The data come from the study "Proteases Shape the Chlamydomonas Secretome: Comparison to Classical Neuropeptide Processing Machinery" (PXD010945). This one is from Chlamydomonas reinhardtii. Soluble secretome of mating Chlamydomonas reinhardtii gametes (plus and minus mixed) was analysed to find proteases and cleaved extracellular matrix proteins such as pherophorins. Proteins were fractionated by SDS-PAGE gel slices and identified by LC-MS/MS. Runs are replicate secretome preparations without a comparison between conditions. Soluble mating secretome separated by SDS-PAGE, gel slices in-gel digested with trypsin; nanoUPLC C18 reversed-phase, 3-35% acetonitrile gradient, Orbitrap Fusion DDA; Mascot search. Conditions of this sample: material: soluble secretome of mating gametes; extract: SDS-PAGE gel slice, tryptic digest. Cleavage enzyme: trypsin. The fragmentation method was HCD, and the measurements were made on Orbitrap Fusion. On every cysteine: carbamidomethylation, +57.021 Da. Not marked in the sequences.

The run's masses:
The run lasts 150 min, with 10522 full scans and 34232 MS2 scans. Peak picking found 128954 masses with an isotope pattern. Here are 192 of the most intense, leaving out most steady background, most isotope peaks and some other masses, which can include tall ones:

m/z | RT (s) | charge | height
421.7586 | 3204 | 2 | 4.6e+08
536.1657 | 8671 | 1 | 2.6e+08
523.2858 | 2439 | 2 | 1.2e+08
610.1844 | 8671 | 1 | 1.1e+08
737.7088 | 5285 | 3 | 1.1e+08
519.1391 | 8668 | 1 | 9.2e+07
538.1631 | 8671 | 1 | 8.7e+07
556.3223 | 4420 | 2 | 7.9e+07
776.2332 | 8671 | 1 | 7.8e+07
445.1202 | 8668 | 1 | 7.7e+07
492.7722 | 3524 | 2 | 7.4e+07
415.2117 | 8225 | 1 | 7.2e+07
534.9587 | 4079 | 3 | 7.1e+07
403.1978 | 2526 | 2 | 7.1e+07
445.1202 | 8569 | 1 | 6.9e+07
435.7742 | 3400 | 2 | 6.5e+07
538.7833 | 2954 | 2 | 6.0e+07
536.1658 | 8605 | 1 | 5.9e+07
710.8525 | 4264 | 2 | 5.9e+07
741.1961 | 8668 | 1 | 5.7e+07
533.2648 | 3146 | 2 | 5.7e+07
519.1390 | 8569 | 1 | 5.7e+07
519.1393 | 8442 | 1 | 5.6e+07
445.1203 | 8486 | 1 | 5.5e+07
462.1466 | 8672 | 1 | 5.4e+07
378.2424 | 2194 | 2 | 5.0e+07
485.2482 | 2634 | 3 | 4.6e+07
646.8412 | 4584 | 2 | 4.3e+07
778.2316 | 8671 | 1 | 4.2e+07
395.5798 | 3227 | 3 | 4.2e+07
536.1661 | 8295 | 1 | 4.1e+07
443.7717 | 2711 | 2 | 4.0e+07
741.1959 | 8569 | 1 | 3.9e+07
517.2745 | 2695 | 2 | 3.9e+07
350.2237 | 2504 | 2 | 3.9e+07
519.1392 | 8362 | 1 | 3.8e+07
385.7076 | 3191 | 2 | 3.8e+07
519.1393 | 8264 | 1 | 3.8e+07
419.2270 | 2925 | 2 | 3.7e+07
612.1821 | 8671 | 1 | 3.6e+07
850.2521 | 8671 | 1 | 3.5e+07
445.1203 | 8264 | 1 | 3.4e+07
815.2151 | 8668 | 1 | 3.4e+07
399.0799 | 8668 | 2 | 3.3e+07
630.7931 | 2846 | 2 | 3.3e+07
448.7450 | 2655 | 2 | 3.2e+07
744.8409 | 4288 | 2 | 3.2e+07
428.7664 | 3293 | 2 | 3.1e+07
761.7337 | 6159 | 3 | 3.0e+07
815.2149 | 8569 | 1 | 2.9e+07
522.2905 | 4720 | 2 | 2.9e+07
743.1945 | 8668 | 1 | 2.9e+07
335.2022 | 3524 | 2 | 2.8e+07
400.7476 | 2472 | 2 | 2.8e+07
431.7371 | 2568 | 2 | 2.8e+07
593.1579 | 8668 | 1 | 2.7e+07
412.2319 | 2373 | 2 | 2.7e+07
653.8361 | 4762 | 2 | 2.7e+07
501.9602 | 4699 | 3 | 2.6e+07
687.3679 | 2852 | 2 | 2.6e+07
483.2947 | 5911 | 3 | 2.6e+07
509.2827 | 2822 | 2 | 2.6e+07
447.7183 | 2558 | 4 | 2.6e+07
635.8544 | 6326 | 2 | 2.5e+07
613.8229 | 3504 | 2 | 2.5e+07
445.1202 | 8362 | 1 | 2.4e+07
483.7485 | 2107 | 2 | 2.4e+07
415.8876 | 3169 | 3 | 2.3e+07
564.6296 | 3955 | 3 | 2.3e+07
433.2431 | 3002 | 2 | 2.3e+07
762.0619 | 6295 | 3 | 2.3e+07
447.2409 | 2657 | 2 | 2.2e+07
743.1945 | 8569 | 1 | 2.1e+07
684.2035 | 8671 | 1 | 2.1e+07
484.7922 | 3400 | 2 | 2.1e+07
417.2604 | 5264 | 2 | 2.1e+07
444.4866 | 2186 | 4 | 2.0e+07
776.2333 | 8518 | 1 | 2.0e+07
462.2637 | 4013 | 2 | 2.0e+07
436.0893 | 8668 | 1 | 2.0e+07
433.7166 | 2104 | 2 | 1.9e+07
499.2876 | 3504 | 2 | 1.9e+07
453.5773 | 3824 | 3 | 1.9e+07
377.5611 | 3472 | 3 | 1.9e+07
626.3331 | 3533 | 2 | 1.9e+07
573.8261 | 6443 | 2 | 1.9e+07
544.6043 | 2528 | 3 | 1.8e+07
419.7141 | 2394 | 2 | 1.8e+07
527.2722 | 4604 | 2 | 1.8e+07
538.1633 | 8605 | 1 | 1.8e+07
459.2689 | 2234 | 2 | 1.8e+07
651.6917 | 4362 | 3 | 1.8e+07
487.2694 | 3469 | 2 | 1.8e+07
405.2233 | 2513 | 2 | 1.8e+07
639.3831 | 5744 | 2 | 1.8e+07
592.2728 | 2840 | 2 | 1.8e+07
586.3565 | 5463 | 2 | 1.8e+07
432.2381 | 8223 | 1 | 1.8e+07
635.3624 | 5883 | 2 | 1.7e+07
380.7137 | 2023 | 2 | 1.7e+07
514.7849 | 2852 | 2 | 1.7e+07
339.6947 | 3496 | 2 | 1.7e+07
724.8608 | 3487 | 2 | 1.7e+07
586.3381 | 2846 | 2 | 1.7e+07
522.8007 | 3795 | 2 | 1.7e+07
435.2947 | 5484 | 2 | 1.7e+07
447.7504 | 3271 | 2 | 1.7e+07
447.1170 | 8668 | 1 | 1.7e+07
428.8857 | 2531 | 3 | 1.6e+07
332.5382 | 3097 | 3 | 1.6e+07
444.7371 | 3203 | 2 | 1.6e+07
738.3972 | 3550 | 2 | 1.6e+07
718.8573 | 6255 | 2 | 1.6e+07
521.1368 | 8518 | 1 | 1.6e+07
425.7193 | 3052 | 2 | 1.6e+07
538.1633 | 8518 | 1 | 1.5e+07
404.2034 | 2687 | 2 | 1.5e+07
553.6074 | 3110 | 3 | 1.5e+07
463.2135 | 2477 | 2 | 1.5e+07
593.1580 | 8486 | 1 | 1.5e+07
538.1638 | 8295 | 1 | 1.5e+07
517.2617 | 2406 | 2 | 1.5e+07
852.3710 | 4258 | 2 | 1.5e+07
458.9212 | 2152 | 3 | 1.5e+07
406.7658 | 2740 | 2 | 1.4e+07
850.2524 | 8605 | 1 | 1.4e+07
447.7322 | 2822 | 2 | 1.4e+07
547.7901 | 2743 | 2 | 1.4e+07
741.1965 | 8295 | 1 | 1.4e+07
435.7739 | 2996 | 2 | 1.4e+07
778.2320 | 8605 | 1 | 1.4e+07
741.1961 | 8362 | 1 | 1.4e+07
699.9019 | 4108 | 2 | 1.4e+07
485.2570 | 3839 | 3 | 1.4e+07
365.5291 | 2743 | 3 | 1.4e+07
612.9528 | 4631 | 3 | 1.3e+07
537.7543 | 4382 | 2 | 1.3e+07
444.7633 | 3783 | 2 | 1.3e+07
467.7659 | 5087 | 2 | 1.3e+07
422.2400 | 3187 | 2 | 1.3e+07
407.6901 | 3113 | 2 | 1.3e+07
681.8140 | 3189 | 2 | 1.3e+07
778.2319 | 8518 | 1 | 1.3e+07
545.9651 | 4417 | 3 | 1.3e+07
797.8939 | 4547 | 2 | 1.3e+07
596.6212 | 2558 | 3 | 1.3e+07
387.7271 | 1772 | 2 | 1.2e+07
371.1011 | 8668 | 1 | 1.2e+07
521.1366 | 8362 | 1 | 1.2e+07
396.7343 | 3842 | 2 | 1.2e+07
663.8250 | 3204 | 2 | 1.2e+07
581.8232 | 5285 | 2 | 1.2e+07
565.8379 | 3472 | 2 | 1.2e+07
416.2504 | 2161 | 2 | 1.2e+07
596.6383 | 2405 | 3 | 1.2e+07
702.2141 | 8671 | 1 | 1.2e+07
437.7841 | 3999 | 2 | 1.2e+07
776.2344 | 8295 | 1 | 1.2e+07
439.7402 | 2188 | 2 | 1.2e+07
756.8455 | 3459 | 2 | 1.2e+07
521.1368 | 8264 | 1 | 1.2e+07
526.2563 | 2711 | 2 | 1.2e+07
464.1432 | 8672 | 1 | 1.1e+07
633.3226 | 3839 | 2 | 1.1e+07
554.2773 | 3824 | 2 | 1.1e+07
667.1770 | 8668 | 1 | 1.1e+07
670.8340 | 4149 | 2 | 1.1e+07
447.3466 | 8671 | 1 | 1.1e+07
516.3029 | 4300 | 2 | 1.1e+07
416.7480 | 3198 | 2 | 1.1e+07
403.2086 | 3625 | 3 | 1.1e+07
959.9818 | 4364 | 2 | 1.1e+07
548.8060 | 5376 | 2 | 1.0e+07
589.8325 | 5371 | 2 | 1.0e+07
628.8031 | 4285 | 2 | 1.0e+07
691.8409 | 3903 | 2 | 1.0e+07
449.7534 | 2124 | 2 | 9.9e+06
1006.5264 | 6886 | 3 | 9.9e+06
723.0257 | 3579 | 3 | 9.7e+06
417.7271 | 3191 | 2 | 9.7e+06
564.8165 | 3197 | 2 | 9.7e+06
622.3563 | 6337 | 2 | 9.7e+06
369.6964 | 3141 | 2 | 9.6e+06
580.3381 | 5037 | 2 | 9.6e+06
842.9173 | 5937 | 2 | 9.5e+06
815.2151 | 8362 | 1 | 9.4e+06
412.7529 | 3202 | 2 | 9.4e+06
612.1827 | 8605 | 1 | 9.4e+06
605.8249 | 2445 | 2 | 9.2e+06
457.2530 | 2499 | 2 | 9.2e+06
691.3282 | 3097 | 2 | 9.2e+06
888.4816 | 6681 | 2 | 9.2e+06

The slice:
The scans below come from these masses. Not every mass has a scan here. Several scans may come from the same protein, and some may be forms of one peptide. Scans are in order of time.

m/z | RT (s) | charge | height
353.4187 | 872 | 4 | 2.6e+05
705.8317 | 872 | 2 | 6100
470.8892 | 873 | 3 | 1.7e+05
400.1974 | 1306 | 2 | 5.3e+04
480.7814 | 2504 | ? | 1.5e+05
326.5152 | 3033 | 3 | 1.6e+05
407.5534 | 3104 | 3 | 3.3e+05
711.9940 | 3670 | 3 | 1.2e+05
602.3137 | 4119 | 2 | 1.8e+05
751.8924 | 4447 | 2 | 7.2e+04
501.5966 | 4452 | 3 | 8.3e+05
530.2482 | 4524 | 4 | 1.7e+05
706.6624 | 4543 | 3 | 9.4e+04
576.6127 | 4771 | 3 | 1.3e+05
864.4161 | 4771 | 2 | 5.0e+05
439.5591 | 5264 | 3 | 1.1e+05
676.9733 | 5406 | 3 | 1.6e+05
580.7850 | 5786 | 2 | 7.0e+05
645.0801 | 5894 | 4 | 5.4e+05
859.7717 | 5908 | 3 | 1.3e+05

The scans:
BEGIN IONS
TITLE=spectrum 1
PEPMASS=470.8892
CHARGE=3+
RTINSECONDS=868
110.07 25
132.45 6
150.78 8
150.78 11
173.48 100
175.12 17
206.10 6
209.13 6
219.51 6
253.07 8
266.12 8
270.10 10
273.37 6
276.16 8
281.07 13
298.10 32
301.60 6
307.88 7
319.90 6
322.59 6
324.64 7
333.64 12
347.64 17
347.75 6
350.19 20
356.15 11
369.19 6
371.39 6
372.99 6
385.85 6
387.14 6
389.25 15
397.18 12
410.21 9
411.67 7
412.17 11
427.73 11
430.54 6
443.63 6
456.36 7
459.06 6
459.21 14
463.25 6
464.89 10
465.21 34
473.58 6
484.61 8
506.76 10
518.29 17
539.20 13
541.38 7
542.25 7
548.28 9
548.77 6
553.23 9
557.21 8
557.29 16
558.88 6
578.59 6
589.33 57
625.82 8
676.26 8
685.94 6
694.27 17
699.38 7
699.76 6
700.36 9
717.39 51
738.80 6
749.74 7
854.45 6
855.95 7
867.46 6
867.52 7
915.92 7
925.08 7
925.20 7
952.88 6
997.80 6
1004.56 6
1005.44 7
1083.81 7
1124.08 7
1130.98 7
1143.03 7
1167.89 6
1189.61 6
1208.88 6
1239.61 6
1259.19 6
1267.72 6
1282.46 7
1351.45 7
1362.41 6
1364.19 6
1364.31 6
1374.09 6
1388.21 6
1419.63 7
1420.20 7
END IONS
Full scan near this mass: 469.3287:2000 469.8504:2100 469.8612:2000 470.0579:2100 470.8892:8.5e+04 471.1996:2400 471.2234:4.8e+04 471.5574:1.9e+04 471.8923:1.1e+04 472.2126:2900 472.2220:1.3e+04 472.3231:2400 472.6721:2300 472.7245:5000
Assigned peaks: 175.12 [y1] | 389.25 [y3] | 518.29 [y4] | 589.33 [y5] | 717.39 [y6] | 854.45 [y7] | 427.73 [y7++] | 463.25 [y8++] | 506.76 [y9++] | 557.29 [y10++] | 625.82 [y11++] | 298.10 [b2] | 557.21 [b5] | 694.27 [b6] | 347.64 [b6++] | 411.67 [b7++] | 699.38 [y6-H2O] | 700.36 [y6-NH3] | 350.19 [y6-H2O++] | 548.28 [y10-H2O++] | 548.77 [y10-NH3++] | 539.20 [b5-H2O] | 676.26 [b6-H2O] | 553.23 [b10-H2O++] | 270.10 [a2] | 464.89 [precursor-H2O+++] | 465.21 [precursor-NH3+++] | 266.12 [int(HQ)] | 397.18 [int(HTSA)] | 110.07 [imm(H)]
Leading candidate: CHTSAHQAETLR
Match probability: 99%
Not ruled out: none close
Protein: phenylalanine--tRNA ligase (CHLRE_02g079600v5, A0A2K3E0H7)

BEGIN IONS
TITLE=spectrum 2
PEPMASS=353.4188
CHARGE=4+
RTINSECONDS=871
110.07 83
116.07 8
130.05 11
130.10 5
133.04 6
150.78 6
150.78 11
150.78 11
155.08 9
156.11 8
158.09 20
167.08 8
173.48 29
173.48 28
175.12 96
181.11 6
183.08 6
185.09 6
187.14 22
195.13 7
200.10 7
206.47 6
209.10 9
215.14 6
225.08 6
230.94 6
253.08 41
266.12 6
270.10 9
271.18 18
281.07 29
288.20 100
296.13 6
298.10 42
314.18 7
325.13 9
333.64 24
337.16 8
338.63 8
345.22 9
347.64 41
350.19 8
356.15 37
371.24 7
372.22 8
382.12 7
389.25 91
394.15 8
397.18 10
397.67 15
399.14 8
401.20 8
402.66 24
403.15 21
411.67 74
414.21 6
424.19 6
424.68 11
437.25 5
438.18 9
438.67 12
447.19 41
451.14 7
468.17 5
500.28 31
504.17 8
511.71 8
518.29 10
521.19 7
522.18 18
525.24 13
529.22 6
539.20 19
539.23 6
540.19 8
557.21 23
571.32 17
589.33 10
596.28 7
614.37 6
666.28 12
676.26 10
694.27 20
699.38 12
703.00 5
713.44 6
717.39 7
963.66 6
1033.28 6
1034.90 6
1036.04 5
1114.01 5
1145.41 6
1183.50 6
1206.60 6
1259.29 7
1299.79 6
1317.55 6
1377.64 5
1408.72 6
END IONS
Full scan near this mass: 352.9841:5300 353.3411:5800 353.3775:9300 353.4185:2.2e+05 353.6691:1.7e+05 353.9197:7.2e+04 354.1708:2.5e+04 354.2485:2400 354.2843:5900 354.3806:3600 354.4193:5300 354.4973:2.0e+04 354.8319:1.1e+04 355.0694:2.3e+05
Same neutral mass as scan 1, at another charge and at about the same time. Shared peaks include that scan's b6, b6++, b7++, y1, y3, y4, y5 and y6.
Assigned peaks: 175.12 [y1] | 288.20 [y2] | 389.25 [y3] | 195.13 [y3++] | 518.29 [y4] | 589.33 [y5] | 717.39 [y6] | 298.10 [b2] | 399.14 [b3] | 557.21 [b5] | 694.27 [b6] | 347.64 [b6++] | 411.67 [b7++] | 447.19 [b8++] | 511.71 [b9++] | 158.09 [y1-NH3] | 271.18 [y2-NH3] | 371.24 [y3-H2O] | 372.22 [y3-NH3] | 500.28 [y4-H2O] | 571.32 [y5-H2O] | 699.38 [y6-H2O] | 350.19 [y6-H2O++] | 468.17 [b4-H2O] | 539.20 [b5-H2O] | 676.26 [b6-H2O] | 338.63 [b6-H2O++] | 402.66 [b7-H2O++] | 403.15 [b7-NH3++] | 438.18 [b8-H2O++] | 438.67 [b8-NH3++] | 133.04 [a1] | 270.10 [a2] | 529.22 [a5] | 666.28 [a6] | 181.11 [int(AH-CO)] | 187.14 [int(TL-CO)] | 200.10 [int(QA)] | 209.10 [int(AH)] | 215.14 [int(TL)] | 266.12 [int(HQ)] | 296.13 [int(SAH)] | 337.16 [int(AHQ)] | 397.18 [int(HTSA)] | 424.19 [int(SAHQ)] | 110.07 [imm(H)]
Leading candidate: CHTSAHQAETLR
Match probability: 99%
Not ruled out: none close
Protein: phenylalanine--tRNA ligase (CHLRE_02g079600v5, A0A2K3E0H7)

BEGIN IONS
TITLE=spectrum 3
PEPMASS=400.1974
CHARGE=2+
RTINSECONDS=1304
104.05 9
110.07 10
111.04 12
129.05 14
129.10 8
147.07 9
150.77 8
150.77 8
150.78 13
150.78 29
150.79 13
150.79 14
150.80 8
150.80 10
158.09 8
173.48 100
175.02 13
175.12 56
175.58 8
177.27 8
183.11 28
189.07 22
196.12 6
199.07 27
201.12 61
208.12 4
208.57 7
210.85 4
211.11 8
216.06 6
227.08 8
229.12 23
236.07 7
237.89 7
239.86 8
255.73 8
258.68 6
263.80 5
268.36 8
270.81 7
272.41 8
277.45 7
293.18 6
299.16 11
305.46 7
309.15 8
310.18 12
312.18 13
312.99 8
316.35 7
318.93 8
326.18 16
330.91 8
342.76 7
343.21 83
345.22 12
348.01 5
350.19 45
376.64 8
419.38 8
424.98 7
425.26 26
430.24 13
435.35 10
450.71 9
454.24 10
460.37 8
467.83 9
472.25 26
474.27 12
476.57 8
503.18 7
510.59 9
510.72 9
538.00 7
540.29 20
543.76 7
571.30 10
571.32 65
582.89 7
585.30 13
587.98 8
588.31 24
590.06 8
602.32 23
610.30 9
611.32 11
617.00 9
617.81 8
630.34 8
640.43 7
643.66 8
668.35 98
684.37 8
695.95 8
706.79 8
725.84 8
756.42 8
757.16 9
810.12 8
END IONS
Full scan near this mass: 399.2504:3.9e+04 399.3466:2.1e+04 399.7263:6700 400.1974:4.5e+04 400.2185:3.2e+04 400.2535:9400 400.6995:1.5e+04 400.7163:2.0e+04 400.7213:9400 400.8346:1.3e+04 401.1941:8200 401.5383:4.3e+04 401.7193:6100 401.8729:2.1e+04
Assigned peaks: 175.12 [y1] | 312.18 [y2] | 425.26 [y3] | 540.29 [y4] | 611.32 [y5] | 668.35 [y6] | 189.07 [b2] | 158.09 [y1-NH3] | 104.05 [imm(M)] | 110.07 [imm(H)]
Leading candidate: MGADLHR
Match probability: 99%
Not ruled out: none close
Protein: phenylalanine--tRNA ligase (CHLRE_02g079600v5, A0A2K3E0H7)

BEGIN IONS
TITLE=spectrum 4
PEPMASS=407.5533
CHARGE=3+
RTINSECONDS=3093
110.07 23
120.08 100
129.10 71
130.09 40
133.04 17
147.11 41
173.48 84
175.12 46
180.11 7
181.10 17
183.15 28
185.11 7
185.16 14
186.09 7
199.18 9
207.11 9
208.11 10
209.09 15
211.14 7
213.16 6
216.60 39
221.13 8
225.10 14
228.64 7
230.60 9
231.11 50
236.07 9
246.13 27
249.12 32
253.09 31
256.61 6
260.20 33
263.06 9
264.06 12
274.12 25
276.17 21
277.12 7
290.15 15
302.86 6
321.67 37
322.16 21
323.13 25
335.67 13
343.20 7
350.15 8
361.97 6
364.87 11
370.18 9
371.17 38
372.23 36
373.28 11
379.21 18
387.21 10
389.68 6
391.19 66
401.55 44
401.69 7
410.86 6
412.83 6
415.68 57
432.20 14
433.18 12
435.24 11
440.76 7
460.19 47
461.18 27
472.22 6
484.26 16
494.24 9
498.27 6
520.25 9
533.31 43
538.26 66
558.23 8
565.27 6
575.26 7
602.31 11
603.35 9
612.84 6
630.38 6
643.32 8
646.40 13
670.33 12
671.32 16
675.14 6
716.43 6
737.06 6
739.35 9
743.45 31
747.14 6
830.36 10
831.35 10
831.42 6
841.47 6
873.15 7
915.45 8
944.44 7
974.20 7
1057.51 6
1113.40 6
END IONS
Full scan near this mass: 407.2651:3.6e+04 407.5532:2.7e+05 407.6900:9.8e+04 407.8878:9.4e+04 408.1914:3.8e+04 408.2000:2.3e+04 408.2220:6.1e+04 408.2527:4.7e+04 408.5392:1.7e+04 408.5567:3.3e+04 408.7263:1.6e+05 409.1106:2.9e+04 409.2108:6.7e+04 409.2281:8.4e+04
Assigned peaks: 147.11 [y1] | 260.20 [y2] | 373.28 [y3] | 533.31 [y4] | 646.40 [y5] | 743.45 [y6] | 372.23 [y6++] | 440.76 [y7++] | 498.27 [y8++] | 364.87 [y9+++] | 575.26 [b5] | 129.10 [y1-H2O] | 130.09 [y1-NH3] | 208.11 [b2-H2O] | 209.09 [b2-NH3] | 323.13 [b3-H2O] | 460.19 [b4-H2O] | 461.18 [b4-NH3] | 230.60 [b4-H2O++] | 558.23 [b5-NH3] | 670.33 [b6-H2O] | 671.32 [b6-NH3] | 335.67 [b6-H2O++] | 830.36 [b7-H2O] | 831.35 [b7-NH3] | 415.68 [b7-H2O++] | 472.22 [b8-H2O++] | 1057.51 [b9-NH3] | 401.55 [precursor-H2O+++] | 350.15 [int(PDH)] | 371.17 [int(PIC)] | 387.21 [int(ICI)] | 484.26 [int(PICI)] | 110.07 [imm(H)] | 133.04 [imm(C(cam))]
Leading candidate: QPDHPICIIK
Match probability: 99%
Not ruled out: none close
Protein: phenylalanine--tRNA ligase (CHLRE_02g079600v5, A0A2K3E0H7)

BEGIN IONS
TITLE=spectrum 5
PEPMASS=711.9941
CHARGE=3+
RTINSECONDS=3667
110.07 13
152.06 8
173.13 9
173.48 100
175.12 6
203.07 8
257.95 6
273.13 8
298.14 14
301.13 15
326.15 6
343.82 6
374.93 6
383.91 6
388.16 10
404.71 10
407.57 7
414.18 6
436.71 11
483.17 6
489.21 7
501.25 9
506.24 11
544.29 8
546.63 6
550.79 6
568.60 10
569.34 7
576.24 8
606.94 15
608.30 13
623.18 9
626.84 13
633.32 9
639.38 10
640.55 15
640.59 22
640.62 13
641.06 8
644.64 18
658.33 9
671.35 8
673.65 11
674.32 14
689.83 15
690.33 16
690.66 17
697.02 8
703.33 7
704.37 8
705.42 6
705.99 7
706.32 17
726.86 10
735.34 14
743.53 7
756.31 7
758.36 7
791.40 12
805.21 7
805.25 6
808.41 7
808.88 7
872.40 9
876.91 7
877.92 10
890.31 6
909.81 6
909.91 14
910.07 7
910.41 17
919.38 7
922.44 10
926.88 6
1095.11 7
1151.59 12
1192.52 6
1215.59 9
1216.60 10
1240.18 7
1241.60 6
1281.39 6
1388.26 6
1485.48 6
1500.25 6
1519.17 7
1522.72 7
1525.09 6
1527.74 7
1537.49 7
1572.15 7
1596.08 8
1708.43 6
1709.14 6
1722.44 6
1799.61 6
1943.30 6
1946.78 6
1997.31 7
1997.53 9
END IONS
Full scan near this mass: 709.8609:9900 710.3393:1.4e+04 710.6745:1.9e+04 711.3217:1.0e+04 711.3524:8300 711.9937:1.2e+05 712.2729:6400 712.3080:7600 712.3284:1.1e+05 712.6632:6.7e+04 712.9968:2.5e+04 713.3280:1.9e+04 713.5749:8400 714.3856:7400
Assigned peaks: 175.12 [y1] | 735.34 [y6] | 872.40 [y7] | 436.71 [y7++] | 1215.59 [y10] | 608.30 [y10++] | 689.83 [y11++] | 758.36 [y12++] | 808.88 [y13++] | 909.91 [y15++] | 606.94 [y15+++] | 644.64 [y16+++] | 673.65 [y17+++] | 203.07 [b2] | 756.31 [b7] | 919.38 [b8] | 671.35 [y6-CH4SO] | 808.41 [y7-CH4SO] | 404.71 [y7-CH4SO++] | 1151.59 [y10-CH4SO] | 877.92 [y15-CH4SO++] | 298.14 [b3-H2O] | 690.66 [precursor-CH4SO+++] | 705.99 [precursor-H2O+++] | 706.32 [precursor-NH3+++] | 110.07 [imm(H)] | 690.33 [y11++ iso1] | 910.41 [y15++ iso1] | 1216.60 [y10 iso1]
Leading candidate: DSIDSTHYPVFHQM(ox)EGVR
Match probability: 99%
Not ruled out: none close
Protein: phenylalanine--tRNA ligase (CHLRE_02g079600v5, A0A2K3E0H7)
Probable co-eluting peptide: LCNIMSASSANVR, 2+, precursor 711.85. Ions: 388.16 [b3] | 501.25 [b4] | 704.37 [y7] | 791.40 [y8] | 922.44 [y9]

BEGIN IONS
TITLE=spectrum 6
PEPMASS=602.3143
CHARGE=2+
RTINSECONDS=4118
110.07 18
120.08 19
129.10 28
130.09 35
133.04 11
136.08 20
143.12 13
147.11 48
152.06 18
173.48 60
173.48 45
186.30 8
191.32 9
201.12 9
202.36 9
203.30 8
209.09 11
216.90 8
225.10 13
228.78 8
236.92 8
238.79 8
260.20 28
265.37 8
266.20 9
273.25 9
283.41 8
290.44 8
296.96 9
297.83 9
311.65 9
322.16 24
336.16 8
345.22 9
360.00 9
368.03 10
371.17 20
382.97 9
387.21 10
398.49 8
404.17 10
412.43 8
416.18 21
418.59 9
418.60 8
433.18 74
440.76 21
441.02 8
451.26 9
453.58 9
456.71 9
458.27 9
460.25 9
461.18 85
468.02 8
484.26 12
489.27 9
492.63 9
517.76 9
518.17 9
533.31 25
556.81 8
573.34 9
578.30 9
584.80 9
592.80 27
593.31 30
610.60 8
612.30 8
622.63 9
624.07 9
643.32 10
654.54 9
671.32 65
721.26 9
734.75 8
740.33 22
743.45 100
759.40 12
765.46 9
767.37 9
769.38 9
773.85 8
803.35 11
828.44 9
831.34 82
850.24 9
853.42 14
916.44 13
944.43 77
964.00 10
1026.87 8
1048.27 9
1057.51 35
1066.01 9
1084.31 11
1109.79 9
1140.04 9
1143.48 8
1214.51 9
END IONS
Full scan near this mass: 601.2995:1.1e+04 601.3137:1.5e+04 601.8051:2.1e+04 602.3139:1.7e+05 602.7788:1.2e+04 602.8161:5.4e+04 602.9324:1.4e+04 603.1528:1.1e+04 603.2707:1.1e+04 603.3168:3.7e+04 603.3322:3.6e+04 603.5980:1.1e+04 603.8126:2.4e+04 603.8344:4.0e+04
Relative to scan 4, this peptide measures about 17.02 Da lighter. Shared peaks include that scan's y1, y2, y4, y6 and y7++.
Assigned peaks: 147.11 [y1] | 260.20 [y2] | 533.31 [y4] | 743.45 [y6] | 440.76 [y7++] | 209.09 [b2] | 461.18 [b4] | 671.32 [b6] | 336.16 [b6++] | 831.34 [b7] | 416.18 [b7++] | 944.43 [b8] | 1057.51 [b9] | 129.10 [y1-H2O] | 130.09 [y1-NH3] | 489.27 [y8-H2O++] | 433.18 [a4] | 643.32 [a6] | 803.35 [a7] | 916.44 [a8] | 593.31 [precursor-H2O++] | 371.17 [int(PIC)] | 387.21 [int(ICI)] | 484.26 [int(PICI)] | 110.07 [imm(H)] | 133.04 [imm(C(cam))]
Leading candidate: (pyro)-QPDHPICIIK
Match probability: 99%
Not ruled out: none close
Protein: phenylalanine--tRNA ligase (CHLRE_02g079600v5, A0A2K3E0H7)

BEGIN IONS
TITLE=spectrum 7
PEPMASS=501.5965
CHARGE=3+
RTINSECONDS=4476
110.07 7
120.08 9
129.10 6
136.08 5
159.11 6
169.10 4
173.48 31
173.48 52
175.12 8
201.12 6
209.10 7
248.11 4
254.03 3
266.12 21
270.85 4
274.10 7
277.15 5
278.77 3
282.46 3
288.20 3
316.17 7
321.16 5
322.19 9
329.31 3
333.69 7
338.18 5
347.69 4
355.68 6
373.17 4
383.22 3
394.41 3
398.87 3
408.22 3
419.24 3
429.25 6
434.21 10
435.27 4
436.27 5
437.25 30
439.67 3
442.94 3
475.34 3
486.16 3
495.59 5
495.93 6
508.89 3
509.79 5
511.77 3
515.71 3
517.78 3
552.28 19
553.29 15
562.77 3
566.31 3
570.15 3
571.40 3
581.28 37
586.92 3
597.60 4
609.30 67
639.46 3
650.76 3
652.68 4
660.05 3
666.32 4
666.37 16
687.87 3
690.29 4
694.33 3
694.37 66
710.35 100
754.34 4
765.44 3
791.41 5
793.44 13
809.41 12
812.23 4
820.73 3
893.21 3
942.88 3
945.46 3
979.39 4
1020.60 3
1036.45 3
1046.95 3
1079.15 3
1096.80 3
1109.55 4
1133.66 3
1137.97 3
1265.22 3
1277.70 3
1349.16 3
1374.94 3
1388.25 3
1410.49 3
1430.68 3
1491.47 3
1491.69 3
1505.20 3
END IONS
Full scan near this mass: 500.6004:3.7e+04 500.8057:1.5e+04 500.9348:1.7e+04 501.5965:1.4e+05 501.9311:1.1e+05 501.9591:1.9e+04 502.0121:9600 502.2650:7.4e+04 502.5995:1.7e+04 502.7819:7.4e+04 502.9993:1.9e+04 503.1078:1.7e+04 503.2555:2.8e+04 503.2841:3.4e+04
Assigned peaks: 175.12 [y1] | 338.18 [y2] | 437.25 [y3] | 552.28 [y4] | 609.30 [y5] | 710.35 [y6] | 355.68 [y6++] | 809.41 [y7] | 266.12 [b3] | 434.21 [b5] | 581.28 [b6] | 694.37 [b7] | 347.69 [b7++] | 793.44 [b8] | 321.16 [y2-NH3] | 419.24 [y3-H2O] | 791.41 [y7-H2O] | 248.11 [b3-H2O] | 553.29 [a6] | 666.37 [a7] | 765.44 [a8] | 495.59 [precursor-H2O+++] | 169.10 [int(PA)] | 201.12 [int(VT)] | 274.10 [int(TGD)] | 316.17 [int(PAF)] | 373.17 [int(VTGD)] | 429.25 [int(PAFL)] | 110.07 [imm(H)] | 120.08 [imm(F)] | 136.08 [imm(Y)] | 495.93 [precursor-H2O+++ iso1]
Leading candidate: AGHPAFLVTGDVYR
Match probability: 99%
Not ruled out: none close
Protein: phenylalanine--tRNA ligase (CHLRE_02g079600v5, A0A2K3E0H7)

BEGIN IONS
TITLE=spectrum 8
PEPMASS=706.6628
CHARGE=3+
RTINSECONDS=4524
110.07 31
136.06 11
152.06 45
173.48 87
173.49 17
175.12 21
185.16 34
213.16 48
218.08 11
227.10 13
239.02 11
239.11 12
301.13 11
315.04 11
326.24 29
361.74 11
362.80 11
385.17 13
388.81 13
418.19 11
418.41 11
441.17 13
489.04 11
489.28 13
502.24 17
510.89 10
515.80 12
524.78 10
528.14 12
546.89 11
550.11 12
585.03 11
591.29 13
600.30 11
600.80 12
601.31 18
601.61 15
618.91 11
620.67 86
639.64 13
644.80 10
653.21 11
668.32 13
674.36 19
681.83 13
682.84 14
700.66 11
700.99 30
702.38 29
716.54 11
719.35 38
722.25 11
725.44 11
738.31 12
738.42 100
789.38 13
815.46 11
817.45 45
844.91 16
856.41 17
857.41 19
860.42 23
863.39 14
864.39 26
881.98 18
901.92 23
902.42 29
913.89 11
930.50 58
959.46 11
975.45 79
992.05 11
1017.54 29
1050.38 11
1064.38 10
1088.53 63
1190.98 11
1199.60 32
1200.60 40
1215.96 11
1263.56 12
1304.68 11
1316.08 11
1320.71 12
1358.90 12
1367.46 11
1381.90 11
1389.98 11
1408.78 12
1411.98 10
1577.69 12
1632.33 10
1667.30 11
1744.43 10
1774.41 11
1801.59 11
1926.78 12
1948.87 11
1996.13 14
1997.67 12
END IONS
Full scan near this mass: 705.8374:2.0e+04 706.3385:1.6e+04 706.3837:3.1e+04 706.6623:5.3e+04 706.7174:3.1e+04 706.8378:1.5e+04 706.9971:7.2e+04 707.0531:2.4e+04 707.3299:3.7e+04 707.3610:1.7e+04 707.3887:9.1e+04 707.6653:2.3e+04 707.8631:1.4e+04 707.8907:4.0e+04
Against scan 5, the neutral mass is about 15.99 Da lighter. Recurring here: scan 5's y1. Moved by the same mass, divided by the ion's charge: scan 5's y6 to 719.35, y7 to 856.41, y10 to 1199.60, y10++ to 600.30, y11++ to 681.83.
Assigned peaks: 175.12 [y1] | 591.29 [y5] | 719.35 [y6] | 856.41 [y7] | 502.24 [y8++] | 1199.60 [y10] | 600.30 [y10++] | 681.83 [y11++] | 901.92 [y15++] | 601.61 [y15+++] | 668.32 [y17+++] | 738.31 [b7-H2O] | 913.89 [b16-H2O++] | 700.66 [precursor-H2O+++] | 700.99 [precursor-NH3+++] | 110.07 [imm(H)] | 600.80 [y10++ iso1] | 902.42 [y15++ iso1] | 1200.60 [y10 iso1]
Leading candidate: DSIDSTHYPVFHQMEGVR
Match probability: 90%
Not ruled out: none close
Protein: phenylalanine--tRNA ligase (CHLRE_02g079600v5, A0A2K3E0H7)

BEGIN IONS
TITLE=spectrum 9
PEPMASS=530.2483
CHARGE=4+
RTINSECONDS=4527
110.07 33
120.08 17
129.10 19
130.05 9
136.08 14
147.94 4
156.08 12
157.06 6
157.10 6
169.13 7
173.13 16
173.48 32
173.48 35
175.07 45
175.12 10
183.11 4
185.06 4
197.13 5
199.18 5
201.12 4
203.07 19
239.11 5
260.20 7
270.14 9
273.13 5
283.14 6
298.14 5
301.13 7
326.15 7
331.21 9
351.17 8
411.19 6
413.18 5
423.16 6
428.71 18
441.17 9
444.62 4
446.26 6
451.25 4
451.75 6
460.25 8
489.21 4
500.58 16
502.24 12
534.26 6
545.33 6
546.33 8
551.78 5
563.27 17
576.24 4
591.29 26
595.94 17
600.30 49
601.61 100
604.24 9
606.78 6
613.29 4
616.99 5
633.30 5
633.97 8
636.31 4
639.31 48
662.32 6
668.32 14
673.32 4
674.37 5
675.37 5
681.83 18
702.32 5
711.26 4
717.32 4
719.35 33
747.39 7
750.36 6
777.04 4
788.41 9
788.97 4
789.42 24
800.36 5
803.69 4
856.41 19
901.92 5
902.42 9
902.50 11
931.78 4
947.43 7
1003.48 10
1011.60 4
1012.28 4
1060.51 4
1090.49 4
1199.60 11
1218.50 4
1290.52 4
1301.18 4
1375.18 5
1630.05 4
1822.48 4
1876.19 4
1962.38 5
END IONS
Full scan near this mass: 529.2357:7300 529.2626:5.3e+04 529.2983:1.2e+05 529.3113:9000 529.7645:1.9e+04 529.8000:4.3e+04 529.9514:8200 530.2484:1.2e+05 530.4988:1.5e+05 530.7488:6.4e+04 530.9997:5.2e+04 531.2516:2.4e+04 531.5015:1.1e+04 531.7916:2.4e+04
Same neutral mass as scan 8, at another charge and at about the same time. The peaks in common include scan 8's y7, y8++, y10, y10++, y11++, y15++, y15+++ and y17+++.
Assigned peaks: 175.12 [y1] | 331.21 [y3] | 460.25 [y4] | 591.29 [y5] | 719.35 [y6] | 856.41 [y7] | 428.71 [y7++] | 1003.48 [y8] | 502.24 [y8++] | 551.78 [y9++] | 1199.60 [y10] | 600.30 [y10++] | 681.83 [y11++] | 750.36 [y12++] | 500.58 [y12+++] | 534.26 [y13+++] | 563.27 [y14+++] | 901.92 [y15++] | 601.61 [y15+++] | 639.31 [y16+++] | 668.32 [y17+++] | 203.07 [b2] | 702.32 [y6-NH3] | 351.17 [y6-H2O++] | 673.32 [y11-NH3++] | 185.06 [b2-H2O] | 298.14 [b3-H2O] | 175.07 [a2] | 169.13 [int(PV-CO)] | 173.13 [int(SI-CO)] | 183.11 [int(SI-H2O)] | 197.13 [int(PV)] | 201.12 [int(SI)] | 239.11 [int(TH)] | 273.13 [int(HY-CO)] | 301.13 [int(HY)] | 326.15 [int(STH)] | 441.17 [int(DSTH)] | 489.21 [int(STHY)] | 110.07 [imm(H)] | 120.08 [imm(F)] | 136.08 [imm(Y)] | 902.42 [y15++ iso1]
Leading candidate: DSIDSTHYPVFHQMEGVR
Match probability: 99%
Not ruled out: none close
Protein: phenylalanine--tRNA ligase (CHLRE_02g079600v5, A0A2K3E0H7)
Probable co-eluting peptide: GVINEVADLK, 2+, precursor 529.30. Ions: 157.10 [b2] | 260.20 [y2] | 446.26 [y4] | 545.33 [y5] | 674.37 [y6] | 788.41 [y7]

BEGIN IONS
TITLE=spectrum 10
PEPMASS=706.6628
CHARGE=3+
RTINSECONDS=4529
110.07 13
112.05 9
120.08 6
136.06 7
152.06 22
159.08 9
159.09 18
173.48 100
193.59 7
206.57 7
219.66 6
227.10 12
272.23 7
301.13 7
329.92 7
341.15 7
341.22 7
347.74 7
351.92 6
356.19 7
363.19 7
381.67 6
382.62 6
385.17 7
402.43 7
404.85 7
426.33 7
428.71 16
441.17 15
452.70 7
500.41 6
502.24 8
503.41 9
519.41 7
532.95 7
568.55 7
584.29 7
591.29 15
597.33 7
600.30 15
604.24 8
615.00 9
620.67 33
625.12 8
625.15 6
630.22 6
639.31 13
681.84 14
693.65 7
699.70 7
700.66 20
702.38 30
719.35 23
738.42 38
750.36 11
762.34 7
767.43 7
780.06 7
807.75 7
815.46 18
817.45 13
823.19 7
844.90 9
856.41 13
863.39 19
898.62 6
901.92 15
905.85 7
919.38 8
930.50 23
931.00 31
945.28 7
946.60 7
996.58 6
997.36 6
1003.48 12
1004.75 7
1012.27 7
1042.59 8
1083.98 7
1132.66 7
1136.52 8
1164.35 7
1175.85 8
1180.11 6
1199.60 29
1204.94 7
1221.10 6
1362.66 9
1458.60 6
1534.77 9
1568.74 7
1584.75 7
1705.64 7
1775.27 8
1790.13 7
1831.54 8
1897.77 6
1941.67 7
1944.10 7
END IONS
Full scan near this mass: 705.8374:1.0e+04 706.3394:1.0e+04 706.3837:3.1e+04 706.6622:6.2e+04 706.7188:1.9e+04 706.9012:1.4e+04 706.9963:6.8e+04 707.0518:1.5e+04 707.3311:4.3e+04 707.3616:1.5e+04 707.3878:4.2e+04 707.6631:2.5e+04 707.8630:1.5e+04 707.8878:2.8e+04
Same precursor as scan 8 and at about the same time. The peaks in common include scan 8's y5, y6, y7, y8++, y10, y10++, y11++ and y15++.
Assigned peaks: 591.29 [y5] | 719.35 [y6] | 856.41 [y7] | 428.71 [y7++] | 1003.48 [y8] | 502.24 [y8++] | 1199.60 [y10] | 600.30 [y10++] | 1362.66 [y11] | 681.84 [y11++] | 750.36 [y12++] | 901.92 [y15++] | 639.31 [y16+++] | 919.38 [b8] | 700.66 [precursor-H2O+++] | 441.17 [int(DSTH)] | 110.07 [imm(H)] | 120.08 [imm(F)]
Leading candidate: DSIDSTHYPVFHQMEGVR
Match probability: 90%
Not ruled out: none close
Protein: phenylalanine--tRNA ligase (CHLRE_02g079600v5, A0A2K3E0H7)

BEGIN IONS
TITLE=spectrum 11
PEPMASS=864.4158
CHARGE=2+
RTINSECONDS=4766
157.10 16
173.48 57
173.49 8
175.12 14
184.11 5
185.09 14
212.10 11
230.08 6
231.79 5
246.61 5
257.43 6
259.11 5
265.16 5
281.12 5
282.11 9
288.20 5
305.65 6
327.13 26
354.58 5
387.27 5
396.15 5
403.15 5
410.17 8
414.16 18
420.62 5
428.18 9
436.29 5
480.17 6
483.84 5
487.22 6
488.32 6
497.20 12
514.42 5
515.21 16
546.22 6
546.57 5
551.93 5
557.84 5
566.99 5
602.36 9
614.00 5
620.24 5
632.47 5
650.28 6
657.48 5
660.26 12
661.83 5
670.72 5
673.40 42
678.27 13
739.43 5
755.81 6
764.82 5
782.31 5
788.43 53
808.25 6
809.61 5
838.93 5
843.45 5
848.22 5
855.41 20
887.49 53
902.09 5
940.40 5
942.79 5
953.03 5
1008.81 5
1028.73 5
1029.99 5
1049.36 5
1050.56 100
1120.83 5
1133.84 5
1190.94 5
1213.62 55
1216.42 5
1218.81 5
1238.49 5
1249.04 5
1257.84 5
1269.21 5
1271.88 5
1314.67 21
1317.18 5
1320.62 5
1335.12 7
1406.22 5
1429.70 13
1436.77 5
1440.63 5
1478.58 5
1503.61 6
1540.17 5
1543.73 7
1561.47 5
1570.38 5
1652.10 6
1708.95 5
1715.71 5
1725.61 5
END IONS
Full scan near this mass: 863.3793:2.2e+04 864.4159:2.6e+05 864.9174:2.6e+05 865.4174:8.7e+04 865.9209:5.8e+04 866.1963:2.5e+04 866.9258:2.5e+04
Assigned peaks: 175.12 [y1] | 288.20 [y2] | 387.27 [y3] | 488.32 [y4] | 602.36 [y5] | 673.40 [y6] | 788.43 [y7] | 887.49 [y8] | 1050.56 [y9] | 1213.62 [y10] | 1314.67 [y11] | 1429.70 [y12] | 1543.73 [y13] | 185.09 [b2] | 414.16 [b4] | 515.21 [b5] | 678.27 [b6] | 940.40 [b8] | 1440.63 [b13] | 281.12 [b3-H2O] | 282.11 [b3-NH3] | 396.15 [b4-H2O] | 497.20 [b5-H2O] | 660.26 [b6-H2O] | 157.10 [a2] | 487.22 [a5] | 650.28 [a6] | 855.41 [precursor-H2O++] | 184.11 [int(PN-CO)] | 212.10 [int(PN)] | 230.08 [int(ND)] | 327.13 [int(PND)] | 428.18 [int(PNDT)]
Leading candidate: SPNDTYYVDANTVLR
Match probability: 99%
Not ruled out: none close
Protein: phenylalanine--tRNA ligase (CHLRE_02g079600v5, A0A2K3E0H7)

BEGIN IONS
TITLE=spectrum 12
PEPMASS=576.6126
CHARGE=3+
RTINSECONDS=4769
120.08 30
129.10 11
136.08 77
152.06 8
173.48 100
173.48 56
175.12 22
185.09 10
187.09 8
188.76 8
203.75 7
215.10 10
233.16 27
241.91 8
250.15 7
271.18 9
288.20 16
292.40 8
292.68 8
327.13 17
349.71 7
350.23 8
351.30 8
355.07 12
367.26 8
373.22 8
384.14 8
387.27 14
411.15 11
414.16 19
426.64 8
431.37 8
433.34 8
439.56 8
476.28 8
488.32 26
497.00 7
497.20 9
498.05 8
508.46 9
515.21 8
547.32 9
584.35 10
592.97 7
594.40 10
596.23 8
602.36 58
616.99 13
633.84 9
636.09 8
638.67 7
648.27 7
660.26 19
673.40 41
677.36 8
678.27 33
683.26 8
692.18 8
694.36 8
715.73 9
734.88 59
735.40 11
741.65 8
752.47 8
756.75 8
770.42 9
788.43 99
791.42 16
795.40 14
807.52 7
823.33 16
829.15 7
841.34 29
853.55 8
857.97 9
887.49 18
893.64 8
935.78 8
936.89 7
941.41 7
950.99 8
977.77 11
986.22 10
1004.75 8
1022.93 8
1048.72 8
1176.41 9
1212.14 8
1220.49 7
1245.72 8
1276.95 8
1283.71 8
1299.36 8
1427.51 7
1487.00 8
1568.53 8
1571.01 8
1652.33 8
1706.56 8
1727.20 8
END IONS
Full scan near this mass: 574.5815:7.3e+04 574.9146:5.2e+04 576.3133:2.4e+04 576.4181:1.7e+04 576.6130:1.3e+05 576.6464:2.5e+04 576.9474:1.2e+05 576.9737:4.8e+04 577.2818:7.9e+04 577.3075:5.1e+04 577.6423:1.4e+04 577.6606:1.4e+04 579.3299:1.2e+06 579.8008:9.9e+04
Same neutral mass as scan 11, in a different charge state and at about the same time. Shared peaks include scan 11's y1, y2, y3, y4, y5, y6, y7 and y8.
Assigned peaks: 175.12 [y1] | 288.20 [y2] | 387.27 [y3] | 488.32 [y4] | 602.36 [y5] | 673.40 [y6] | 788.43 [y7] | 887.49 [y8] | 185.09 [b2] | 414.16 [b4] | 515.21 [b5] | 678.27 [b6] | 841.34 [b7] | 271.18 [y2-NH3] | 584.35 [y5-H2O] | 292.68 [y5-H2O++] | 770.42 [y7-H2O] | 497.20 [b5-H2O] | 660.26 [b6-H2O] | 823.33 [b7-H2O] | 327.13 [int(PND)] | 136.08 [imm(Y)]
Leading candidate: SPNDTYYVDANTVLR
Match probability: 99%
Not ruled out: none close
Protein: phenylalanine--tRNA ligase (CHLRE_02g079600v5, A0A2K3E0H7)
Probable co-eluting peptide: KVFSEFGPVTSASITR, 3+, precursor 575.98. Ions: 476.28 [y4] | 547.32 [y5] | 735.40 [y7] | 795.40 [b7]

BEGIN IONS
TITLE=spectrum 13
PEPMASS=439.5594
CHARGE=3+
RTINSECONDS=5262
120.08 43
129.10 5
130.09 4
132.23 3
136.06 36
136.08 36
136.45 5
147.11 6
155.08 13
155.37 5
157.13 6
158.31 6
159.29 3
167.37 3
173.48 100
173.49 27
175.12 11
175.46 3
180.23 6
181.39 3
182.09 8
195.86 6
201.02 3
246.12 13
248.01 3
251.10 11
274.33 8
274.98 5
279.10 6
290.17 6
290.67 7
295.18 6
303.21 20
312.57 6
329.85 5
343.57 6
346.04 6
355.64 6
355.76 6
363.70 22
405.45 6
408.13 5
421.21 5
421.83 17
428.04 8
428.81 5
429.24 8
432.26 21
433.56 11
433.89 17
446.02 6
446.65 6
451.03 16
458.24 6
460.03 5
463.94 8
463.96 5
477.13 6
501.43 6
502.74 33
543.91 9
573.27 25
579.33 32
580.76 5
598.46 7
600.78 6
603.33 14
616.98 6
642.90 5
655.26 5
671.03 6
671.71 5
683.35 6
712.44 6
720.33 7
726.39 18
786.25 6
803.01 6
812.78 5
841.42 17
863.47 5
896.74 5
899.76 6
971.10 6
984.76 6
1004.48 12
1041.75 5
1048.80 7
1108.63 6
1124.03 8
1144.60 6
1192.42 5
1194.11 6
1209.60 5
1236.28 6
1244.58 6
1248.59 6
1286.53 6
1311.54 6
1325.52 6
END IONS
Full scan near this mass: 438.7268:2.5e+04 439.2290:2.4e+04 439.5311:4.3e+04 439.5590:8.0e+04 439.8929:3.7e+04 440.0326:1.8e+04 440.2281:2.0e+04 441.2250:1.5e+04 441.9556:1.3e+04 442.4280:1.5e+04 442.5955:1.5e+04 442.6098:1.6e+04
Assigned peaks: 175.12 [y1] | 303.21 [y2] | 432.26 [y3] | 579.33 [y4] | 290.17 [y4++] | 726.39 [y5] | 363.70 [y5++] | 841.42 [y6] | 421.21 [y6++] | 1004.48 [y7] | 502.74 [y7++] | 182.09 [b2-H2O] | 295.18 [b3-H2O] | 458.24 [b4-H2O] | 573.27 [b5-H2O] | 720.33 [b6-H2O] | 433.56 [precursor-H2O+++] | 120.08 [imm(F)] | 136.08 [imm(Y)] | 433.89 [precursor-H2O+++ iso1]
Leading candidate: QAIYDFFEKR
Match probability: 99%
Not ruled out: none close
Protein: phenylalanine--tRNA ligase (CHLRE_02g079600v5, A0A2K3E0H7)

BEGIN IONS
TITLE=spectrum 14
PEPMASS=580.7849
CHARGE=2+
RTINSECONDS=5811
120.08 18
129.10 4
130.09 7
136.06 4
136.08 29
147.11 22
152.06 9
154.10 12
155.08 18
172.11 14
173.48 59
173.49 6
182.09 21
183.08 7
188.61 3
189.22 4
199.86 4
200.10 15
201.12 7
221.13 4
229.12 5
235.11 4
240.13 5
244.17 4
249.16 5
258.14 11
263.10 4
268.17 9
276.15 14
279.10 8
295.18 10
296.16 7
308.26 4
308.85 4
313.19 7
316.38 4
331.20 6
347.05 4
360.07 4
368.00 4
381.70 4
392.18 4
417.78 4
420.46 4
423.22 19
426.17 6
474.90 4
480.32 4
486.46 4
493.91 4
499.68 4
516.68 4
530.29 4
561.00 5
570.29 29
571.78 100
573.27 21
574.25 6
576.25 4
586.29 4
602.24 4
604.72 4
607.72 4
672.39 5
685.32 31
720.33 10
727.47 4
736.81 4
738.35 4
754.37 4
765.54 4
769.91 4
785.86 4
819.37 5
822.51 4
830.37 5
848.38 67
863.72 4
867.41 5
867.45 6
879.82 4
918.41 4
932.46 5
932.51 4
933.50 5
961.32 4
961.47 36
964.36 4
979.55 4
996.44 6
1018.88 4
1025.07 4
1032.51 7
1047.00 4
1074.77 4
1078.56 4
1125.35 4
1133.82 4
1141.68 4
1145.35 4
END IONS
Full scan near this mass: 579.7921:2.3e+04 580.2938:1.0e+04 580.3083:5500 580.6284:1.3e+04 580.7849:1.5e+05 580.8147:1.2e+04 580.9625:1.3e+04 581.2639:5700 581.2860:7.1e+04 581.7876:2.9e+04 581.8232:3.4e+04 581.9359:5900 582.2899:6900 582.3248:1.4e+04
Relative to scan 13, the neutral mass is about 156.10 Da lighter. Shifted by that mass: that scan's y2 to 147.11 (y1 here), y3 to 276.15 (y2 here), y4 to 423.22 (y3 here), y5 to 570.29 (y4 here), y6 to 685.32 (y5 here).
Assigned peaks: 147.11 [y1] | 276.15 [y2] | 423.22 [y3] | 570.29 [y4] | 685.32 [y5] | 848.38 [y6] | 961.47 [y7] | 1032.51 [y8] | 200.10 [b2] | 313.19 [b3] | 738.35 [b6] | 129.10 [y1-H2O] | 130.09 [y1-NH3] | 258.14 [y2-H2O] | 830.37 [y6-H2O] | 182.09 [b2-H2O] | 183.08 [b2-NH3] | 295.18 [b3-H2O] | 296.16 [b3-NH3] | 573.27 [b5-H2O] | 574.25 [b5-NH3] | 720.33 [b6-H2O] | 867.41 [b7-H2O] | 996.44 [b8-H2O] | 172.11 [a2] | 571.78 [precursor-H2O++] | 235.11 [int(DF-CO)] | 263.10 [int(DF)] | 279.10 [int(YD)] | 392.18 [int(IYD)] | 426.17 [int(YDF)] | 120.08 [imm(F)] | 136.08 [imm(Y)]
Leading candidate: QAIYDFFEK
Match probability: 99%
Not ruled out: none close
Protein: phenylalanine--tRNA ligase (CHLRE_02g079600v5, A0A2K3E0H7)

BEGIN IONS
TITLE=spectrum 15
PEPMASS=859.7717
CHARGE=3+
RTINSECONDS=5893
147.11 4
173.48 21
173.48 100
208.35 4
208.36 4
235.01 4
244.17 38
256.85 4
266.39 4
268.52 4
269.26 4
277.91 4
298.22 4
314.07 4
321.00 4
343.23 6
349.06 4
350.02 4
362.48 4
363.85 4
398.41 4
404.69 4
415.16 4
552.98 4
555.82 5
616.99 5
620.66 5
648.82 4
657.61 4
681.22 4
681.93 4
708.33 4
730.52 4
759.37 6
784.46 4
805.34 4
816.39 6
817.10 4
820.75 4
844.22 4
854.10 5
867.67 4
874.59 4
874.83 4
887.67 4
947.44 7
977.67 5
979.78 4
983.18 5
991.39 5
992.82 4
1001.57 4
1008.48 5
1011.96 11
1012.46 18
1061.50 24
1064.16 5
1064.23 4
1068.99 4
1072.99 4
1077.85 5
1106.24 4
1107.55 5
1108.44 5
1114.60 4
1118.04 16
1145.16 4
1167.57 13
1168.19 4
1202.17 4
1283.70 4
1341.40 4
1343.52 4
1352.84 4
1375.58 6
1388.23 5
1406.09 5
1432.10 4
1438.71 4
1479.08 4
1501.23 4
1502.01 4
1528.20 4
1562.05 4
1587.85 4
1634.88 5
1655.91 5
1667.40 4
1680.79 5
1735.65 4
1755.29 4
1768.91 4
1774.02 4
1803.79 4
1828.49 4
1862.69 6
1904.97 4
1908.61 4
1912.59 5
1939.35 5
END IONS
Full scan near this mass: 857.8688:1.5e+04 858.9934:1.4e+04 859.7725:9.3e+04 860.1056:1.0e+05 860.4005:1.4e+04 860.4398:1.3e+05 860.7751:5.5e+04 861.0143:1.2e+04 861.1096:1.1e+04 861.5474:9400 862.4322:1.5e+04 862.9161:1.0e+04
Assigned peaks: 147.11 [y1] | 244.17 [y2] | 343.23 [y3] | 1008.48 [b8] | 1107.55 [b9] | 759.37 [b13++] | 816.39 [b14++] | 947.44 [b16++] | 1011.96 [b17++] | 1061.50 [b18++] | 1118.04 [b19++] | 1167.57 [b20++] | 854.10 [precursor-NH3+++] | 1012.46 [b17++ iso1]
Leading candidate: TFDDRYPIVTTHANFDEVLVPK
Match probability: 90%
Not ruled out: none close
Protein: phenylalanine--tRNA ligase (CHLRE_02g079600v5, A0A2K3E0H7)

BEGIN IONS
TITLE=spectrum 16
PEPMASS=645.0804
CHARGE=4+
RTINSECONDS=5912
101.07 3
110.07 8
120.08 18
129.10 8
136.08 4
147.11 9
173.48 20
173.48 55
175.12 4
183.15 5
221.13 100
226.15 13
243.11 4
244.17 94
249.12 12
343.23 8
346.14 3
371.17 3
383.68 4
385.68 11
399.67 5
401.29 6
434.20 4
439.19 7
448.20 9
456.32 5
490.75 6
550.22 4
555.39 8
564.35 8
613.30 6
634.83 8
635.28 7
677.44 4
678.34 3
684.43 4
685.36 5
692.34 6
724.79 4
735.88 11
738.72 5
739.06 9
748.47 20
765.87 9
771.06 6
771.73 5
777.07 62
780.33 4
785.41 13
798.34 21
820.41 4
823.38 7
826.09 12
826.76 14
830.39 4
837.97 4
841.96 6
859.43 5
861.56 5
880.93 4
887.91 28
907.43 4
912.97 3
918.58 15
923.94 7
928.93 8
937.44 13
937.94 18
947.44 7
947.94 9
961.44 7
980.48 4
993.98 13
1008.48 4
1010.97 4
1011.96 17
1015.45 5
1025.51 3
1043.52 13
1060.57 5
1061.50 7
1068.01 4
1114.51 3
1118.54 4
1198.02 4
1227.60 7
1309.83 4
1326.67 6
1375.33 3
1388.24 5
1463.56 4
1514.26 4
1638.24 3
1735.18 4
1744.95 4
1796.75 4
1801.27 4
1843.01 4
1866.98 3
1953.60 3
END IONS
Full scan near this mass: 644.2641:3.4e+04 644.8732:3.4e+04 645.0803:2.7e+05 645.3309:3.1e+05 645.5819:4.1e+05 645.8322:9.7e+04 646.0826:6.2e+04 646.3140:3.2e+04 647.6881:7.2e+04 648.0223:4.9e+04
Same neutral mass as scan 15, at another charge and at about the same time. Shared peaks include scan 15's b8, b16++, b17++, b18++, y1, y2 and y3.
Assigned peaks: 147.11 [y1] | 244.17 [y2] | 343.23 [y3] | 456.32 [y4] | 555.39 [y5] | 684.43 [y6] | 1060.57 [y9] | 634.83 [y11++] | 685.36 [y12++] | 735.88 [y13++] | 785.41 [y14++] | 841.96 [y15++] | 738.72 [y19+++] | 777.07 [y20+++] | 826.09 [y21+++] | 249.12 [b2] | 635.28 [b5] | 798.34 [b6] | 399.67 [b6++] | 448.20 [b7++] | 1008.48 [b8] | 947.44 [b16++] | 1011.96 [b17++] | 1061.50 [b18++] | 129.10 [y1-H2O] | 226.15 [y2-H2O] | 346.14 [b3-H2O] | 780.33 [b6-H2O] | 439.19 [b7-H2O++] | 880.93 [b15-H2O++] | 221.13 [a2] | 980.48 [a8] | 550.22 [int(DDRY)] | 110.07 [imm(H)] | 120.08 [imm(F)] | 136.08 [imm(Y)] | 739.06 [y19+++ iso1] | 947.94 [b16++ iso1]
Leading candidate: TFDDRYPIVTTHANFDEVLVPK
Match probability: 99%
Not ruled out: none close
Protein: phenylalanine--tRNA ligase (CHLRE_02g079600v5, A0A2K3E0H7)

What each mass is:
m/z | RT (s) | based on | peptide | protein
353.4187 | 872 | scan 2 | CHTSAHQAETLR | phenylalanine--tRNA ligase (A0A2K3E0H7)
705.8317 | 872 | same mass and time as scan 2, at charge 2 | CHTSAHQAETLR | phenylalanine--tRNA ligase (A0A2K3E0H7)
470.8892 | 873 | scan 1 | CHTSAHQAETLR | phenylalanine--tRNA ligase (A0A2K3E0H7)
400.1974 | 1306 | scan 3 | MGADLHR | phenylalanine--tRNA ligase (A0A2K3E0H7)
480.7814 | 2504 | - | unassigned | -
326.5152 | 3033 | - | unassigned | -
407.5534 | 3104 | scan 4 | QPDHPICIIK | phenylalanine--tRNA ligase (A0A2K3E0H7)
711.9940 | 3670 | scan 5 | DSIDSTHYPVFHQM(ox)EGVR | phenylalanine--tRNA ligase (A0A2K3E0H7)
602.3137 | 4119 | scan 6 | (pyro)-QPDHPICIIK | phenylalanine--tRNA ligase (A0A2K3E0H7)
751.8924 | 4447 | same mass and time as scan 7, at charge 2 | AGHPAFLVTGDVYR | phenylalanine--tRNA ligase (A0A2K3E0H7)
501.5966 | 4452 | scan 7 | AGHPAFLVTGDVYR | phenylalanine--tRNA ligase (A0A2K3E0H7)
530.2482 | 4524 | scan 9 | DSIDSTHYPVFHQMEGVR | phenylalanine--tRNA ligase (A0A2K3E0H7)
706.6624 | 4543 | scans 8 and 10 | DSIDSTHYPVFHQMEGVR | phenylalanine--tRNA ligase (A0A2K3E0H7)
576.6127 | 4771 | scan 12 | SPNDTYYVDANTVLR | phenylalanine--tRNA ligase (A0A2K3E0H7)
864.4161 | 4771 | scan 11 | SPNDTYYVDANTVLR | phenylalanine--tRNA ligase (A0A2K3E0H7)
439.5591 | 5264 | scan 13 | QAIYDFFEKR | phenylalanine--tRNA ligase (A0A2K3E0H7)
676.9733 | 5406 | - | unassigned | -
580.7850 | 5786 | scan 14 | QAIYDFFEK | phenylalanine--tRNA ligase (A0A2K3E0H7)
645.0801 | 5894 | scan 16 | TFDDRYPIVTTHANFDEVLVPK | phenylalanine--tRNA ligase (A0A2K3E0H7)
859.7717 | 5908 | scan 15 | TFDDRYPIVTTHANFDEVLVPK | phenylalanine--tRNA ligase (A0A2K3E0H7)

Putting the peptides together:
- Scans 1, 2, 3, 4, 5, 6, 7, 8, 9, 10, 11, 12, 13, 14, 15 and 16: 9 peptides of phenylalanine--tRNA ligase (CHLRE_02g079600v5, A0A2K3E0H7). These scans cover residues 90-116, 123-144, 150-190 and 192-209 of its 434 residues.